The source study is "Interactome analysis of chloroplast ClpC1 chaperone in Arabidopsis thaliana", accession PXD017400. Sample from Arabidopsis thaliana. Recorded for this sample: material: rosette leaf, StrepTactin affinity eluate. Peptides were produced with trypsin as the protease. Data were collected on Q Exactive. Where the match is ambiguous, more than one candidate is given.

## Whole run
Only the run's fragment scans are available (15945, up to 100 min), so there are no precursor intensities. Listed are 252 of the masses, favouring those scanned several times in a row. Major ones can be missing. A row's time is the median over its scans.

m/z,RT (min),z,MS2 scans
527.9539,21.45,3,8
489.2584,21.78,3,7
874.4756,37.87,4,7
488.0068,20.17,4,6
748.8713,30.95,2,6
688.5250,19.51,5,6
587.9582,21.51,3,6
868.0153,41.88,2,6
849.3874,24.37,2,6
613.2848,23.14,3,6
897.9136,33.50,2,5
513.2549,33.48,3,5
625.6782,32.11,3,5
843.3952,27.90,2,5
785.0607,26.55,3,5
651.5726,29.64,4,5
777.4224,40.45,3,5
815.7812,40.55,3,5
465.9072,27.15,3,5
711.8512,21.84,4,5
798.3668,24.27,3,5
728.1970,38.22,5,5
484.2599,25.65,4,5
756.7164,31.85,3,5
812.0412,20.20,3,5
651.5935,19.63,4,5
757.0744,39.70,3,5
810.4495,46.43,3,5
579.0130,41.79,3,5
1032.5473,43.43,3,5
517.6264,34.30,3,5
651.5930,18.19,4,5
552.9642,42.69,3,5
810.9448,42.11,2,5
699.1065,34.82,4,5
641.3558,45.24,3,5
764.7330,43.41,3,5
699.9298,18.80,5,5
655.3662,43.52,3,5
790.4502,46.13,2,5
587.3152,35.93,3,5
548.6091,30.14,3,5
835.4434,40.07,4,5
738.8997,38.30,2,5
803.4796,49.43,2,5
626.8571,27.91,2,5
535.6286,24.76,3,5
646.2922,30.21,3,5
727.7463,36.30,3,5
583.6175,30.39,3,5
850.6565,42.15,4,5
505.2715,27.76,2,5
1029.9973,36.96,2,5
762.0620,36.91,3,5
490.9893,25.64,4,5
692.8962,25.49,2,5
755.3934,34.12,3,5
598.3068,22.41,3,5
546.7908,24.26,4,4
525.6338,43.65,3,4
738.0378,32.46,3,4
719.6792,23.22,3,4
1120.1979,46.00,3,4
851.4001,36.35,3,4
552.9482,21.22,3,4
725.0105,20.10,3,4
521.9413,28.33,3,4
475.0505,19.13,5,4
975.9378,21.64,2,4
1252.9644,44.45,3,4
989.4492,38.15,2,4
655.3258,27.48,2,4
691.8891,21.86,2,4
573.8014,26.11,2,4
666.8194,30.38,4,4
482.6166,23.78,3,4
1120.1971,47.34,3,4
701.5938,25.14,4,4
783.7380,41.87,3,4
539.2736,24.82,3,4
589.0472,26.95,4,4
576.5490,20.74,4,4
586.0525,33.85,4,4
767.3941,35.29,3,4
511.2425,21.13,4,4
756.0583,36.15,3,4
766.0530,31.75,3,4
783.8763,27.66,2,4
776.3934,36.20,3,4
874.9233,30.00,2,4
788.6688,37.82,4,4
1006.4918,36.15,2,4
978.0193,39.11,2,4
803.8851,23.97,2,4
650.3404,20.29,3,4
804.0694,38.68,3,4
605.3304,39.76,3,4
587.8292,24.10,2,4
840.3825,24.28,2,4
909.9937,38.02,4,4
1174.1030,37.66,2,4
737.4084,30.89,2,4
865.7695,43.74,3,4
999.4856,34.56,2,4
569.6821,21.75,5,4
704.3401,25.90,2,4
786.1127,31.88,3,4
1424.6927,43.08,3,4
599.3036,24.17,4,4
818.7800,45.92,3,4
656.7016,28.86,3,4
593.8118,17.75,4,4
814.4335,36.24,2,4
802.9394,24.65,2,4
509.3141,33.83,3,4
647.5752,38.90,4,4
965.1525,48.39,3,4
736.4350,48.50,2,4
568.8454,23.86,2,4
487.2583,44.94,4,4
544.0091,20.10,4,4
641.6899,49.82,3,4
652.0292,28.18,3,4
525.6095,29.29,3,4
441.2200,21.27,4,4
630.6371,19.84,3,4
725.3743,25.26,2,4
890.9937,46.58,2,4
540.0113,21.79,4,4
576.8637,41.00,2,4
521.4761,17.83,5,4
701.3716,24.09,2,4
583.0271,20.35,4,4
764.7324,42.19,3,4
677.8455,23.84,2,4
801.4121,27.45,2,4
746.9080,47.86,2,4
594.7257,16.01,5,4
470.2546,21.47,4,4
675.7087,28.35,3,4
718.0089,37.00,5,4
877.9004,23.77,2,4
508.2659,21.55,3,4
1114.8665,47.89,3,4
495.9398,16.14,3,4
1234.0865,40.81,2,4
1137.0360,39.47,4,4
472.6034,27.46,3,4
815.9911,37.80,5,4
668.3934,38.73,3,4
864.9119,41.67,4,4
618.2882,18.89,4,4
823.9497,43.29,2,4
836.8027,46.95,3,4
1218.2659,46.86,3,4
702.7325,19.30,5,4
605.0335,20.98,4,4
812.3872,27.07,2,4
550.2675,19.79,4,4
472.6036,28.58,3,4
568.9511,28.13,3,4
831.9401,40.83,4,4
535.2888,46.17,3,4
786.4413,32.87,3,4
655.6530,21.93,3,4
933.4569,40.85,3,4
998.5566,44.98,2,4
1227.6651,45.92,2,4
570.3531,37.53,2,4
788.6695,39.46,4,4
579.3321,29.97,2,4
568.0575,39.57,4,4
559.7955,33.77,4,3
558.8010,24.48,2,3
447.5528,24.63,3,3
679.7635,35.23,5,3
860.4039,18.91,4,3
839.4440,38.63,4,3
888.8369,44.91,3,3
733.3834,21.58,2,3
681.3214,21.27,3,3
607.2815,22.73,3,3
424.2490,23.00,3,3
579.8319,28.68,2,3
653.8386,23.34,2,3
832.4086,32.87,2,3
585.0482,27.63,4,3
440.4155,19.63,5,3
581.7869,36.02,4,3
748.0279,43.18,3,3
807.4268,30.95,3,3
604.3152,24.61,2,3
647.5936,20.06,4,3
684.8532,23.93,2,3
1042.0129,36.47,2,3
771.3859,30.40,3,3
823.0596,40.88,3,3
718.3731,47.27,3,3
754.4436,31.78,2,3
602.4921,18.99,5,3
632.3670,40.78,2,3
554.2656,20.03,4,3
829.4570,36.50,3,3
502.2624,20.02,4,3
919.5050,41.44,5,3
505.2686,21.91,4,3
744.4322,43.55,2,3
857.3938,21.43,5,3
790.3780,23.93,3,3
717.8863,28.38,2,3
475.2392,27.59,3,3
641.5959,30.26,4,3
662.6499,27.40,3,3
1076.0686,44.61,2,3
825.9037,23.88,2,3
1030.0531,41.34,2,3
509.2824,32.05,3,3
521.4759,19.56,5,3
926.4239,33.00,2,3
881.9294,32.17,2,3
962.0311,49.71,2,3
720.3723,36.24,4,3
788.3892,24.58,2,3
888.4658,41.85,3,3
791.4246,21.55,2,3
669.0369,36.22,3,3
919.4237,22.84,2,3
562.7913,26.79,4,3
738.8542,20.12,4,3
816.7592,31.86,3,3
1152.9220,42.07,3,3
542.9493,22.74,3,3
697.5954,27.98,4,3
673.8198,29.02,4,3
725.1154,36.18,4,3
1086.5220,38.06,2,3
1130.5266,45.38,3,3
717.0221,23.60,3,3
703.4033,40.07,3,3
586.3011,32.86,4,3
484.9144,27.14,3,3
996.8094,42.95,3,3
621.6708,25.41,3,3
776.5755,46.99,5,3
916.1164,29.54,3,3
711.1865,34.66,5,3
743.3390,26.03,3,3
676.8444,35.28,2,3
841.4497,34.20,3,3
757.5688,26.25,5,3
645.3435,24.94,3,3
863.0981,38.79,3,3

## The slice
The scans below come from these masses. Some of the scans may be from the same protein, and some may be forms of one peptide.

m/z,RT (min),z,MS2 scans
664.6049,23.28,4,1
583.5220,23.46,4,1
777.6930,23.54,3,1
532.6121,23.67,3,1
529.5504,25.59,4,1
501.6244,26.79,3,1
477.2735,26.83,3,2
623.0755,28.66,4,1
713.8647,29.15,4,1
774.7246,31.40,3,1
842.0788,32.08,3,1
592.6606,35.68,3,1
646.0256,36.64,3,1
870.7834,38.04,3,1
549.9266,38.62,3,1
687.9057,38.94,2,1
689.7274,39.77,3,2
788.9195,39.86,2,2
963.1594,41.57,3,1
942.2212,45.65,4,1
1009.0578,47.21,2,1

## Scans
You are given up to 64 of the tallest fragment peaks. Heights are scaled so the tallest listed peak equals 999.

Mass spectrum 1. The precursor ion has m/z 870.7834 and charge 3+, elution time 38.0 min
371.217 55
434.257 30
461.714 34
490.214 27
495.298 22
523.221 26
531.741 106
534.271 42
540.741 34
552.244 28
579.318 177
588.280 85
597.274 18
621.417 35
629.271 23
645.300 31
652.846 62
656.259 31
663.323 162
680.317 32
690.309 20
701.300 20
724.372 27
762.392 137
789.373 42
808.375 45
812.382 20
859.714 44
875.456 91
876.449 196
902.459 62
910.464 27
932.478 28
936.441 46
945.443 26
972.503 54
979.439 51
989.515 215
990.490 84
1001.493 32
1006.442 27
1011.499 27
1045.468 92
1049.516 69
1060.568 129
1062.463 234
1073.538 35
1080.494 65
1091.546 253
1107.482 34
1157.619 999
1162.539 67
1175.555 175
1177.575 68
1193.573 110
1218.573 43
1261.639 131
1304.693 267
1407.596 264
Ions assigned: 434.257 (y4); 663.323 (y6 +ND); 762.392 (y7 +V); 876.449 (y8 +N); 989.515 (y9 +I); 1060.568 (y10 +A); 1157.619 (y11 +P); 579.318 (y11(2+)); 1304.693 (y12 +F); 652.846 (y12(2+)); 552.244 (b4); 680.317 (b5 +Q); 808.375 (b6 +Q); 979.439 (b8 +NG); 1080.494 (b9 +T); 1193.573 (b10 +L); 972.503 (y9-NH3); 1062.463 (b9-H2O); 1175.555 (b10-H2O); 495.298 (int(PAINV))
Best candidate: LYQM[Oxidation]QQNGTLLFPAINVNDSVTK (confident, 99%)
Source protein: Adenosylhomocysteinase 1 (SAHH1, O23255)

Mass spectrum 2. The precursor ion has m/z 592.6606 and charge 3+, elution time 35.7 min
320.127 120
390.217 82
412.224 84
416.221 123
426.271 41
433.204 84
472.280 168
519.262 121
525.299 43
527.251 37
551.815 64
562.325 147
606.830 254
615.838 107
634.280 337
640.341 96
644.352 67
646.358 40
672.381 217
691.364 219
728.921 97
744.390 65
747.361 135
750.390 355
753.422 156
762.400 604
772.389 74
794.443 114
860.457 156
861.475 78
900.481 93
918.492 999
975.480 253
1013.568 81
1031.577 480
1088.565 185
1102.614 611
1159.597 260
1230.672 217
Ions assigned: 562.325 (y5); 691.364 (y6 +E); 762.400 (y7 +A); 861.475 (y8 +V); 918.492 (y9 +G); 1031.577 (y10 +L); 1102.614 (y11 +A); 551.815 (y11(2+)); 1230.672 (y12 +Q); 615.838 (y12(2+)); 672.381 (y13(2+) +L); 728.921 (y14(2+) +L); 794.443 (y15(2+) +M); 320.127 (b3 +TSM); 744.390 (y7-H2O); 900.481 (y9-H2O); 1013.568 (y10-H2O); 606.830 (y12-H2O(2+)); 426.271 (int(LLQA))
Best candidate: TSMLLQALGVAESEKAK (confident, 99%)
Source protein: Rubisco accumulation factor 1.2, chloroplastic (RAF1.2, Q9SR19)

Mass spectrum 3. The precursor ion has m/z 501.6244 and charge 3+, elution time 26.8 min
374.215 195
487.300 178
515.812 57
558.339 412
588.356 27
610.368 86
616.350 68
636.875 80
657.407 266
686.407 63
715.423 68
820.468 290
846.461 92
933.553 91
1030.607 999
Ions assigned: 374.215 (y3 +AQR); 487.300 (y4 +L); 558.339 (y5 +A); 657.407 (y6 +V); 820.468 (y7 +Y); 933.553 (y8 +L); 1030.607 (y9 +P); 515.812 (y9(2+)); 636.875 (y12(2+) +GGK); 686.407 (y13(2+) +V); 846.461 (b8)
Best candidate: MVGGKPLYVALAQR (confident, 99%)
Source protein: Polyadenylate-binding protein 4 (PAB4, O22173)

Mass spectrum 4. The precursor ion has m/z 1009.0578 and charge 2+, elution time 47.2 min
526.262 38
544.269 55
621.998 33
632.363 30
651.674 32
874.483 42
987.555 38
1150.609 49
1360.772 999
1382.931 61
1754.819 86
Ions assigned: 874.483 (y8); 987.555 (y9 +L); 632.363 (y11(2+) +IY); 1360.772 (y12 +P); 544.269 (b5); 526.262 (b5-H2O)
Best candidate: EITAELPIYLANSLNSLR (probable, 90%)
Source protein: Threonine synthase 1, chloroplastic (TS1, Q9S7B5)

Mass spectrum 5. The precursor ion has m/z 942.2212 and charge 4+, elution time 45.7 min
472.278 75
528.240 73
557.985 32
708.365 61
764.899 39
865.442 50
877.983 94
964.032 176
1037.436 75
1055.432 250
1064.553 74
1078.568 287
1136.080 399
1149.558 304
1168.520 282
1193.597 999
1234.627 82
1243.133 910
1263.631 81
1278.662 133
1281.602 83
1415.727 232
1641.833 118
Ions assigned: 865.442 (y7); 1278.662 (y11); 1415.727 (y12 +H); 708.365 (y12(2+)); 764.899 (y13(2+) +I); 877.983 (y15(2+) +LL); 964.032 (y17(2+) +AT); 1078.568 (y20(2+) +GGD); 1136.080 (y21(2+) +D); 1193.597 (y22(2+) +D); 1243.133 (y23(2+) +V); 1064.553 (y31(3+)); 1055.432 (b11); 1168.520 (b12 +L); 1281.602 (b13 +I); 1234.627 (y23-NH3(2+)); 1037.436 (b11-H2O)
Best candidate: ALDW[Dioxidation]GPGGGPDLIVDDGGDATLLIHEGVKAEEIFEK (unlikely, 30%); anything else (likely, 70%)
Source protein: Adenosylhomocysteinase 1 (SAHH1, O23255), if the peptide is right

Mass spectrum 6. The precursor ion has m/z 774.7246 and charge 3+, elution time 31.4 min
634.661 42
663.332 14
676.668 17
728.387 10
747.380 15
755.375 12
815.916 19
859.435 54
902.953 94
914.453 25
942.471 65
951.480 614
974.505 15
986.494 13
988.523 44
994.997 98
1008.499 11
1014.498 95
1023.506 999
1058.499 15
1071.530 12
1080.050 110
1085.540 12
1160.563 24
Ions assigned: 747.380 (y6); 988.523 (y8 +QL); 1160.563 (y10 +GD); 815.916 (y14(2+)); 859.435 (y15(2+) +S); 902.953 (y16(2+) +S); 951.480 (y17(2+) +P); 994.997 (y18(2+) +S); 1023.506 (y19(2+) +G); 1080.050 (y20(2+) +L); 1085.540 (y9-H2O); 942.471 (y17-H2O(2+)); 1014.498 (y19-H2O(2+)); 1071.530 (y20-NH3(2+))
Best candidate: YLGSPSSNSLRGDQLSAEVWR (confident, 99%)
Source protein: Lycopene beta cyclase, chloroplastic (LCY1, Q38933)

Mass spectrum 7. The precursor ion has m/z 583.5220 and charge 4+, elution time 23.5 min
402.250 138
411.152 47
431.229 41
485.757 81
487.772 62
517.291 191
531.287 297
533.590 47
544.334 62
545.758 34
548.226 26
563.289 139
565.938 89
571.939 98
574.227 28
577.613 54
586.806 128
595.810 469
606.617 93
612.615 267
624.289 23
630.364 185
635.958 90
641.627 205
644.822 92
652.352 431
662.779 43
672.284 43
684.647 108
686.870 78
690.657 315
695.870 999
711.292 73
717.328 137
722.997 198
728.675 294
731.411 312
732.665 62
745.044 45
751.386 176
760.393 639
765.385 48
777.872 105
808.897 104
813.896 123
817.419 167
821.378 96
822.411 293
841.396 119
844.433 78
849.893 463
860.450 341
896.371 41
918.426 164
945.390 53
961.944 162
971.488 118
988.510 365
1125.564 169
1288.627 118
Ions assigned: 402.250 (y3 +NLR); 630.364 (y5 +LD); 731.411 (y6 +T); 860.450 (y7 +E); 988.510 (y8 +Q); 1125.564 (y9 +H); 563.289 (y9(2+)); 1288.627 (y10 +Y); 644.822 (y10(2+)); 777.872 (y12(2+) +HE); 821.378 (y13(2+) +S); 849.893 (y14(2+) +G); 918.426 (y15(2+) +H); 612.615 (y15(3+)); 961.944 (y16(2+) +S); 641.627 (y16(3+)); 690.657 (y17(3+) +F); 728.675 (y18(3+) +N); 672.284 (b11(2+)); 971.488 (y8-NH3); 485.757 (y8-H2O(2+)); 841.396 (y14-NH3(2+)); 896.371 (b8-H2O)
Best candidate: FNFSHGSHEYHQETLDNLR (confident, 99%)
Source protein: Pyruvate kinase (At5g63680, Q0WN17)

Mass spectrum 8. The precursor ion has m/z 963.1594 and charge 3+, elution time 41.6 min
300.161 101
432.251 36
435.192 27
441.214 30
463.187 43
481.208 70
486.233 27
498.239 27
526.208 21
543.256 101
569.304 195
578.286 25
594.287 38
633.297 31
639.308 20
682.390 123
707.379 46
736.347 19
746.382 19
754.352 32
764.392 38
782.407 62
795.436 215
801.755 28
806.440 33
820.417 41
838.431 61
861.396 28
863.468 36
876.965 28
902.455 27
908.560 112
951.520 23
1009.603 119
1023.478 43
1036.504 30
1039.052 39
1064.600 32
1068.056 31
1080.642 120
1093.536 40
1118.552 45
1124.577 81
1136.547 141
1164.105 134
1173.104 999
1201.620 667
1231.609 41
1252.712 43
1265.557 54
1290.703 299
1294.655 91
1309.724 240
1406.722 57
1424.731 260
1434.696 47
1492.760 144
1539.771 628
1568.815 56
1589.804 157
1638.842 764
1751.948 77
Ions assigned: 432.251 (y4); 569.304 (y5 +H); 682.390 (y6 +I); 908.560 (y8 +LL); 1009.603 (y9 +T); 1080.642 (y10 +A); 1252.712 (y12 +GD); 1309.724 (y13 +G); 1424.731 (y14 +D); 1539.771 (y15 +D); 1638.842 (y16 +V); 1751.948 (y17 +I); 1039.052 (y20(2+) +PDL); 1124.577 (y23(2+) +GGG); 1173.104 (y24(2+) +P); 1201.620 (y25(2+) +G); 1294.655 (y26(2+) +W); 486.233 (b4); 543.256 (b5 +G); 754.352 (b8 +PGG); 1136.547 (b12); 1406.722 (y14-H2O); 1164.105 (y24-H2O(2+)); 736.347 (b8-H2O); 1231.609 (b13-H2O); 481.208 (int(PGGGPD))
Best candidate: ALDWGPGGGPDLIVDDGGDATLLIHEGVK (confident, 99%)
Source protein: Adenosylhomocysteinase 1 (SAHH1, O23255) (or a close relative)

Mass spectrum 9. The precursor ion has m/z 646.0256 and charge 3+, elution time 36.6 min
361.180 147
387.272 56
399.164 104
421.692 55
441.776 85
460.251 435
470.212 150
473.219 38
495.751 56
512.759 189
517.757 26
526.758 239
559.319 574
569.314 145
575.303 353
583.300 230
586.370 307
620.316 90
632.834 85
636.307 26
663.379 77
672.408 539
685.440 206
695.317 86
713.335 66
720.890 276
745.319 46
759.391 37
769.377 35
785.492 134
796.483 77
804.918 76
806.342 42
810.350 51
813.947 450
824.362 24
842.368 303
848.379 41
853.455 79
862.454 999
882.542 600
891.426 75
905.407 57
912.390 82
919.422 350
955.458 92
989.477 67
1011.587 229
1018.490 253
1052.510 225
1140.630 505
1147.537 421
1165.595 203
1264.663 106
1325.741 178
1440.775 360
Ions assigned: 361.180 (y3 +ADR); 460.251 (y4 +V); 559.319 (y5 +V); 672.408 (y6 +L); 785.492 (y7 +L); 882.542 (y8 +P); 441.776 (y8(2+)); 1011.587 (y9 +E); 1140.630 (y10 +E); 1325.741 (y12 +GK); 663.379 (y12(2+)); 1440.775 (y13 +D); 720.890 (y13(2+)); 862.454 (y15(2+) +PW); 1264.663 (b11); 632.834 (b11(2+)); 804.918 (y14-H2O(2+)); 853.455 (y15-H2O(2+)); 399.164 (int(PWD))
Best candidate: VLPWDGKEEPLLVVADR (confident, 99%)
Source protein: Rubisco accumulation factor 1.2, chloroplastic (RAF1.2, Q9SR19)

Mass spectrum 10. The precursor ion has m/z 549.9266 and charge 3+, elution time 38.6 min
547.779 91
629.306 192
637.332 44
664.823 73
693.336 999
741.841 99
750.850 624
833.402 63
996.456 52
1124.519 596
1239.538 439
Ions assigned: 637.332 (y5); 547.779 (y8(2+) +WRD); 629.306 (y9(2+) +Y); 664.823 (y10(2+) +A); 693.336 (y11(2+) +G); 750.850 (y12(2+) +D); 1124.519 (b9); 741.841 (y12-H2O(2+))
Best candidate: FDGAYWRDLFDSR (confident, 99%)
Source protein: Threonine synthase 1, chloroplastic (TS1, Q9S7B5)

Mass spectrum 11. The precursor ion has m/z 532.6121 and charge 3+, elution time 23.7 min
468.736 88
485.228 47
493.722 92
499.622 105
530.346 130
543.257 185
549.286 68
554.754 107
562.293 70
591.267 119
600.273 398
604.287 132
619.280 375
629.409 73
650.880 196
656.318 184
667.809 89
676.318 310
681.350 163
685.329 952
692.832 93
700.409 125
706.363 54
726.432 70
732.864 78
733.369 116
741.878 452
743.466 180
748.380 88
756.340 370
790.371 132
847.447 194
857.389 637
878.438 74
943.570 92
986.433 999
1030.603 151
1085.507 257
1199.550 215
Ions assigned: 619.280 (y5); 756.340 (y6 +H); 857.389 (y7 +T); 986.433 (y8 +E); 493.722 (y8(2+)); 1085.507 (y9 +V); 543.257 (y9(2+)); 1199.550 (y10 +N); 600.273 (y10(2+)); 685.329 (y12(2+) +GL); 741.878 (y13(2+) +L); 591.267 (y10-H2O(2+)); 676.318 (y12-H2O(2+)); 732.864 (y13-H2O(2+)); 733.369 (y13-NH3(2+))
Best candidate: ILGLNVETHSENNR (confident, 99%)
Source protein: 3-phosphoshikimate 1-carboxyvinyltransferase (C24_LOCUS3885, A0A5S9WKB0)
Another precursor seems to contribute: TPVGGGVSSLNVNLRK [z=3] - 530.346 (y4); 629.409 (y5); 943.570 (y8); 1030.603 (y9)

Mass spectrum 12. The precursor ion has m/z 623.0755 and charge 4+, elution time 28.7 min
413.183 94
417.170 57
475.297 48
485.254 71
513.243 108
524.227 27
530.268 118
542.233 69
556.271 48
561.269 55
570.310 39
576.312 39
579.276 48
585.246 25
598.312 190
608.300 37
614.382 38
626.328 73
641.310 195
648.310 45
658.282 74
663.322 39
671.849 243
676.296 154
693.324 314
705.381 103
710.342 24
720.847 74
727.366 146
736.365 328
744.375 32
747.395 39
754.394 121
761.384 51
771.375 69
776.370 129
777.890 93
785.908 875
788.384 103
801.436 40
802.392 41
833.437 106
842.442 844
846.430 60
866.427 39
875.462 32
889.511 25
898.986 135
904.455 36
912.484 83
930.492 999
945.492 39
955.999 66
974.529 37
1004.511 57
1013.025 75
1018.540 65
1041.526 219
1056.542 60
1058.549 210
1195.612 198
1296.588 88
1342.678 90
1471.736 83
Ions assigned: 475.297 (y4); 705.381 (y6 +TE); 833.437 (y7 +Q); 930.492 (y8 +P); 1058.549 (y9 +Q); 1195.612 (y10 +H); 598.312 (y10(2+)); 1342.678 (y11 +F); 671.849 (y11(2+)); 1471.736 (y12 +E); 736.365 (y12(2+)); 785.908 (y13(2+) +V); 842.442 (y14(2+) +L); 898.986 (y15(2+) +L); 955.999 (y16(2+) +N); 1013.025 (y17(2+) +N); 1056.542 (y18(2+) +S); 579.276 (b5); 693.324 (b6 +N); 912.484 (y8-H2O); 1041.526 (y9-NH3); 663.322 (y11-NH3(2+)); 727.366 (y12-H2O(2+)); 1004.511 (y17-NH3(2+)); 561.269 (b5-H2O); 676.296 (b6-NH3); 788.384 (b7-H2O)
Best candidate: YLTSNNLLVEFHQPQTEEAKK (confident, 99%)
Source protein: NADPH-dependent thioredoxin reductase 3 (NTRC, O22229)

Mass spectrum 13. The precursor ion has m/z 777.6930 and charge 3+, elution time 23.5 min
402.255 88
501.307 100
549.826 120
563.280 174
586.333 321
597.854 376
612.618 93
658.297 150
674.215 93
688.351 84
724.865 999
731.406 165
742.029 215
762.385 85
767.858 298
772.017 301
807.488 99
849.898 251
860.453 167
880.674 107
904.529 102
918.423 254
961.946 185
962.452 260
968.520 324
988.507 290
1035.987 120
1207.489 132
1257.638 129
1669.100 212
The same neutral mass as scan 7, in a different charge state and at about the same time. Recurring here: that scan's y6, y7, y8, y9(2+), y14(2+), y15(2+) and y16(2+).
Ions assigned: 731.406 (y6); 860.453 (y7 +E); 988.507 (y8 +Q); 563.280 (y9(2+) +H); 849.898 (y14(2+)); 918.423 (y15(2+) +H); 961.946 (y16(2+) +S); 772.017 (precursor-NH3(3+)); 962.452 (y16(2+)+i)
Best candidate: FNFSHGSHEYHQETLDNLR (probable, 90%)
Source protein: Pyruvate kinase (At5g63680, Q0WN17)

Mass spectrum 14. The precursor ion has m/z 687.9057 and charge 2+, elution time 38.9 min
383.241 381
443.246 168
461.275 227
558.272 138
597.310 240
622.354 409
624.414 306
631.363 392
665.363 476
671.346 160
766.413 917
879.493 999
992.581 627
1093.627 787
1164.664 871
Ions assigned: 461.275 (y5); 665.363 (y7 +GF); 766.413 (y8 +T); 879.493 (y9 +I); 992.581 (y10 +I); 1093.627 (y11 +T); 1164.664 (y12 +A); 631.363 (y13(2+) +P); 622.354 (y13-H2O(2+))
Best candidate: IPATIITGFLGSGK (confident, 99%)
Source protein: CobW C-terminal domain-containing protein (At1g80480, A0A654ESB2)

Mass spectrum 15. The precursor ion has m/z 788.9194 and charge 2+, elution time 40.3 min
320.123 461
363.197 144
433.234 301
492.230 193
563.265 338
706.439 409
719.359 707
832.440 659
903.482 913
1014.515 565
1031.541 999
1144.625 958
Against scan 2, this peptide measures about 199.14 Da lighter. Shared peaks include scan 2's b3. Shifted by that mass: that scan's y6 to 492.230 (y4 here), y7 to 563.265 (y5 here), y9 to 719.359 (y7 here), y10 to 832.440 (y8 here), y11 to 903.482 (y9 here).
Ions assigned: 492.230 (y4); 563.265 (y5 +A); 719.359 (y7 +GV); 832.440 (y8 +L); 903.482 (y9 +A); 1031.541 (y10 +Q); 1144.625 (y11 +L); 320.123 (b3 +TSM); 1014.515 (y10-NH3)
Best candidate: TSMLLQALGVAESEK (confident, 99%)
Source protein: Rubisco accumulation factor 1.2, chloroplastic (RAF1.2, Q9SR19)

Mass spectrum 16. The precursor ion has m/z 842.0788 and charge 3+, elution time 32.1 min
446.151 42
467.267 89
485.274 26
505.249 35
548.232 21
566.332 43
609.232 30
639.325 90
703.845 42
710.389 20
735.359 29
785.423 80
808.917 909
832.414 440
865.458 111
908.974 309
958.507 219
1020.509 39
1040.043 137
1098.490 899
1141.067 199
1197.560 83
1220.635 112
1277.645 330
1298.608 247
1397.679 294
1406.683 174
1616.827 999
Ions assigned: 735.359 (y5); 832.414 (y6 +P); 1220.635 (y9 +PYK); 1277.645 (y10 +G); 639.325 (y10(2+)); 1406.683 (y11 +E); 703.845 (y11(2+)); 1616.827 (y13 +PI); 808.917 (y13(2+)); 865.458 (y14(2+) +I); 908.974 (y15(2+) +S); 958.507 (y16(2+) +V); 1040.043 (y17(2+) +Y); 1141.067 (y19(2+) +SD); 446.151 (b4)
Best candidate: DQSDYVSIPIEGPYKPPHYRY (confident, 99%)
Source protein: Adenosylhomocysteinase 1 (SAHH1, O23255)

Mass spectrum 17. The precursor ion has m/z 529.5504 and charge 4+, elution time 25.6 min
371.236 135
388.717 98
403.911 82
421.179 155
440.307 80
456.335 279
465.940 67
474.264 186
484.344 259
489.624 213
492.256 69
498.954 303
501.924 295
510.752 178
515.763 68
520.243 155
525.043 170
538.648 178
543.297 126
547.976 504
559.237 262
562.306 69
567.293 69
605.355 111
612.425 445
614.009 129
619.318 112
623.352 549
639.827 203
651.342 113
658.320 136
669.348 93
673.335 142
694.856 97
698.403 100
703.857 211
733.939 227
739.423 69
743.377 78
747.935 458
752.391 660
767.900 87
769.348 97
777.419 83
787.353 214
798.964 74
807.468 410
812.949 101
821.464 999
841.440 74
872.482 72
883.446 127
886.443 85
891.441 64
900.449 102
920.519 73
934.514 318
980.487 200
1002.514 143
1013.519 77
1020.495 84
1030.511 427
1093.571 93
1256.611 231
Ions assigned: 474.264 (y4); 639.827 (y10(2+)); 703.857 (y11(2+) +Q); 752.391 (y12(2+) +P); 501.924 (y12(3+)); 371.236 (b3 +RIT); 612.425 (b5 +IK); 605.355 (b10(2+)); 403.911 (b10(3+)); 698.403 (b11(2+) +W); 465.940 (b11(3+)); 747.935 (b12(2+) +V); 498.954 (b12(3+)); 821.464 (b13(2+) +F); 547.976 (b13(3+)); 934.514 (b15(2+) +PE); 623.352 (b15(3+)); 694.856 (y11-H2O(2+)); 743.377 (y12-H2O(2+)); 739.423 (b12-NH3(2+)); 812.949 (b13-NH3(2+)); 525.043 (precursor-H2O(4+))
Best candidate: RITIKPQTDRWVFPETK (confident, 99%)
Source protein: Adenosylhomocysteinase 1 (SAHH1, O23255)

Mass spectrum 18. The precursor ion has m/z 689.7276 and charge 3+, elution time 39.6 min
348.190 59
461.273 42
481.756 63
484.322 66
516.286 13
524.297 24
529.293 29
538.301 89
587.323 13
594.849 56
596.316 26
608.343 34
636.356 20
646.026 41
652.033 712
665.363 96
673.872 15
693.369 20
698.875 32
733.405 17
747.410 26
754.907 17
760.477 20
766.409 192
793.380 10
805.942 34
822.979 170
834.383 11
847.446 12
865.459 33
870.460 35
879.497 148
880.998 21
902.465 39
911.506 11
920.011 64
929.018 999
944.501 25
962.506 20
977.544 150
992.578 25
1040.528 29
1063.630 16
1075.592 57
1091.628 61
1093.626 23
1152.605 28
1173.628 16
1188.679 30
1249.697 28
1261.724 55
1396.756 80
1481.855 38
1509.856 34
Relative to scan 14, the neutral mass is about 692.36 Da heavier. Shared peaks include that scan's y5, y7, y8, y9, y10 and y11. Shifted by that mass, divided by the ion's charge: that scan's y13(2+) to 977.544 (y19(2+) here).
Ions assigned: 348.190 (y4); 461.273 (y5 +L); 608.343 (y6 +F); 665.363 (y7 +G); 766.409 (y8 +T); 879.497 (y9 +I); 992.578 (y10 +I); 1093.626 (y11 +T); 1261.724 (y13 +PA); 822.979 (y16(2+) +NRI); 929.018 (y18(2+) +PD); 977.544 (y19(2+) +P); 652.033 (y19(3+)); 693.369 (b6); 1075.592 (b10); 538.301 (b10(2+)); 1188.679 (b11 +I); 594.849 (b11(2+)); 920.011 (y18-H2O(2+)); 529.293 (b10-H2O(2+)); 596.316 (int(PDNRI))
Best candidate: IPPDNRIPATIITGFLGSGK (confident, 99%)
Source protein: CobW C-terminal domain-containing protein (At1g80480, A0A654ESB2)

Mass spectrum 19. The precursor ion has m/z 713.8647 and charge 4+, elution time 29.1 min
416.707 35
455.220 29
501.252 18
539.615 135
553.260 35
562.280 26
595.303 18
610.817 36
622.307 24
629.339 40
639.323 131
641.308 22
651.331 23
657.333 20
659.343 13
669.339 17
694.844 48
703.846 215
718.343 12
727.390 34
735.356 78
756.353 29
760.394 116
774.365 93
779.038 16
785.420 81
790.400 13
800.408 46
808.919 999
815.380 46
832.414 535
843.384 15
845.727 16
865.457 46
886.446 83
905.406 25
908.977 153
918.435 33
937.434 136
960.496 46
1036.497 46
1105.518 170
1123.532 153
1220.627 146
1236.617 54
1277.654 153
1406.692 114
Relative to scan 16, this peptide measures about 328.22 Da heavier. The peaks in common include scan 16's y9, y10, y10(2+), y11, y11(2+), y13(2+), y14(2+) and y15(2+). Moved by the same mass: that scan's b4 to 774.365 (b7 here).
Ions assigned: 501.252 (y3 +YRY); 735.356 (y5 +PH); 832.414 (y6 +P); 416.707 (y6(2+)); 960.496 (y7 +K); 1220.627 (y9 +PY); 610.817 (y9(2+)); 1277.654 (y10 +G); 639.323 (y10(2+)); 1406.692 (y11 +E); 703.846 (y11(2+)); 760.394 (y12(2+) +I); 808.919 (y13(2+) +P); 539.615 (y13(3+)); 865.457 (y14(2+) +I); 908.977 (y15(2+) +S); 659.343 (b6); 774.365 (b7 +D); 937.434 (b8 +Y); 1036.497 (b9 +V); 1123.532 (b10 +S); 1236.617 (b11 +I); 718.343 (y5-NH3); 815.380 (y6-NH3); 694.844 (y11-H2O(2+)); 800.408 (y13-NH3(2+)); 756.353 (b7-H2O); 1105.518 (b10-H2O); 553.260 (b10-H2O(2+))
Best candidate: LSKDQSDYVSIPIEGPYKPPHYRY (confident, 99%)
Source protein: Adenosylhomocysteinase 1 (SAHH1, O23255)

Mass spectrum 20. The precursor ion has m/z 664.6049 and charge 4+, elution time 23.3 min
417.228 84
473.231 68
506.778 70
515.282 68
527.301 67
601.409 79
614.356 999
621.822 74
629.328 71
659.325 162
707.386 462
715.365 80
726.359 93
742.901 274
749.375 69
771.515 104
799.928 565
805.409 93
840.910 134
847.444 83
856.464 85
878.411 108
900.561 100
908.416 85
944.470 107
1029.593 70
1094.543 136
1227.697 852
Ions assigned: 601.409 (y5); 771.515 (y7 +GI); 900.561 (y8 +E); 1029.593 (y9 +E); 1227.697 (y11 +PT); 614.356 (y11(2+)); 707.386 (y13(2+) +GE); 742.901 (y14(2+) +A); 799.928 (y15(2+) +N); 856.464 (y16(2+) +L); 715.365 (b6); 944.470 (b8 +TQ); 621.822 (b11(2+) +LNA); 878.411 (b16(2+)); 506.778 (y9-NH3(2+)); 847.444 (y16-H2O(2+))
Best candidate: VDKKEDTQLNAGEPTEEGIKNVIK (probable, 90%)
Source protein: Protein EXECUTER 2, chloroplastic (EX2, Q94AT5)

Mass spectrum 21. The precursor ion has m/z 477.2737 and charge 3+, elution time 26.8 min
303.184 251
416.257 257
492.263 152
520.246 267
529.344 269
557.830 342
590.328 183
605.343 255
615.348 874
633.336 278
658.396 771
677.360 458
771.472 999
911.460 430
Ions assigned: 416.257 (y4); 529.344 (y5 +I); 658.396 (y6 +E); 771.472 (y7 +I); 557.830 (y11(2+)); 615.348 (y12(2+) +D)
Best candidate: SLDSAGKIEILAGR (probable, 90%)
Source protein: Rubisco accumulation factor 1.2, chloroplastic (RAF1.2, Q9SR19)

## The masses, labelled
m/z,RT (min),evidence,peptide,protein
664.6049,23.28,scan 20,VDKKEDTQLNAGEPTEEGIKNVIK,EX2
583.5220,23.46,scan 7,FNFSHGSHEYHQETLDNLR,Pyruvate kinase (Q0WN17)
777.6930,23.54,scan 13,FNFSHGSHEYHQETLDNLR,Pyruvate kinase (Q0WN17)
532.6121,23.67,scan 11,ILGLNVETHSENNR,3-phosphoshikimate 1-carboxyvinyltransferase (A0A5S9WKB0)
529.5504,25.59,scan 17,RITIKPQTDRWVFPETK,SAHH1
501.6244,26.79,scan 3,MVGGKPLYVALAQR,PAB4
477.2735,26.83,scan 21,SLDSAGKIEILAGR,RAF1.2
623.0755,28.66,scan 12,YLTSNNLLVEFHQPQTEEAKK,NTRC
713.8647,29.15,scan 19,LSKDQSDYVSIPIEGPYKPPHYRY,SAHH1
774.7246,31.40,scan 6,YLGSPSSNSLRGDQLSAEVWR,LCY1
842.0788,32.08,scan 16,DQSDYVSIPIEGPYKPPHYRY,SAHH1
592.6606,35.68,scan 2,TSMLLQALGVAESEKAK,RAF1.2
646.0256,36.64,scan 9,VLPWDGKEEPLLVVADR,RAF1.2
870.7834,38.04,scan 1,LYQM[Oxidation]QQNGTLLFPAINVNDSVTK,SAHH1
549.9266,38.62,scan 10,FDGAYWRDLFDSR,TS1
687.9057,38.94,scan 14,IPATIITGFLGSGK,CobW C-terminal domain-containing protein (A0A654ESB2)
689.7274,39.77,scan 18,IPPDNRIPATIITGFLGSGK,CobW C-terminal domain-containing protein (A0A654ESB2)
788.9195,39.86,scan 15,TSMLLQALGVAESEK,RAF1.2
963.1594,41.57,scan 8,ALDWGPGGGPDLIVDDGGDATLLIHEGVK,SAHH1 (or a close relative)
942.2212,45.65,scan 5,ALDW[Dioxidation]GPGGGPDLIVDDGGDATLLIHEGVKAEEIFEK (only a guess),"SAHH1, if the peptide is right"
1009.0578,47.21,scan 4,EITAELPIYLANSLNSLR,TS1

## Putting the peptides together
- Scans 1, 8, 16, 17 and 19: 5 peptides of Adenosylhomocysteinase 1 (SAHH1, O23255). These scans cover residues 124-152, 213-235, 368-384 and 462-485 of its 485 residues. 1 of the peptides could also come from a close relative. Scan 5 may belong here too.
- Scans 2, 9, 15 and 21: 4 peptides of Rubisco accumulation factor 1.2, chloroplastic (RAF1.2, Q9SR19). These scans cover residues 81-94, 241-257 and 371-387 of its 449 residues.
- Scans 4 and 10: 2 peptides of Threonine synthase 1, chloroplastic (TS1, Q9S7B5). These scans cover residues 123-135 and 290-307 of its 526 residues.
- Scans 14 and 18: 2 peptides of CobW C-terminal domain-containing protein (At1g80480, A0A654ESB2). These scans cover residues 83-102 of its 444 residues.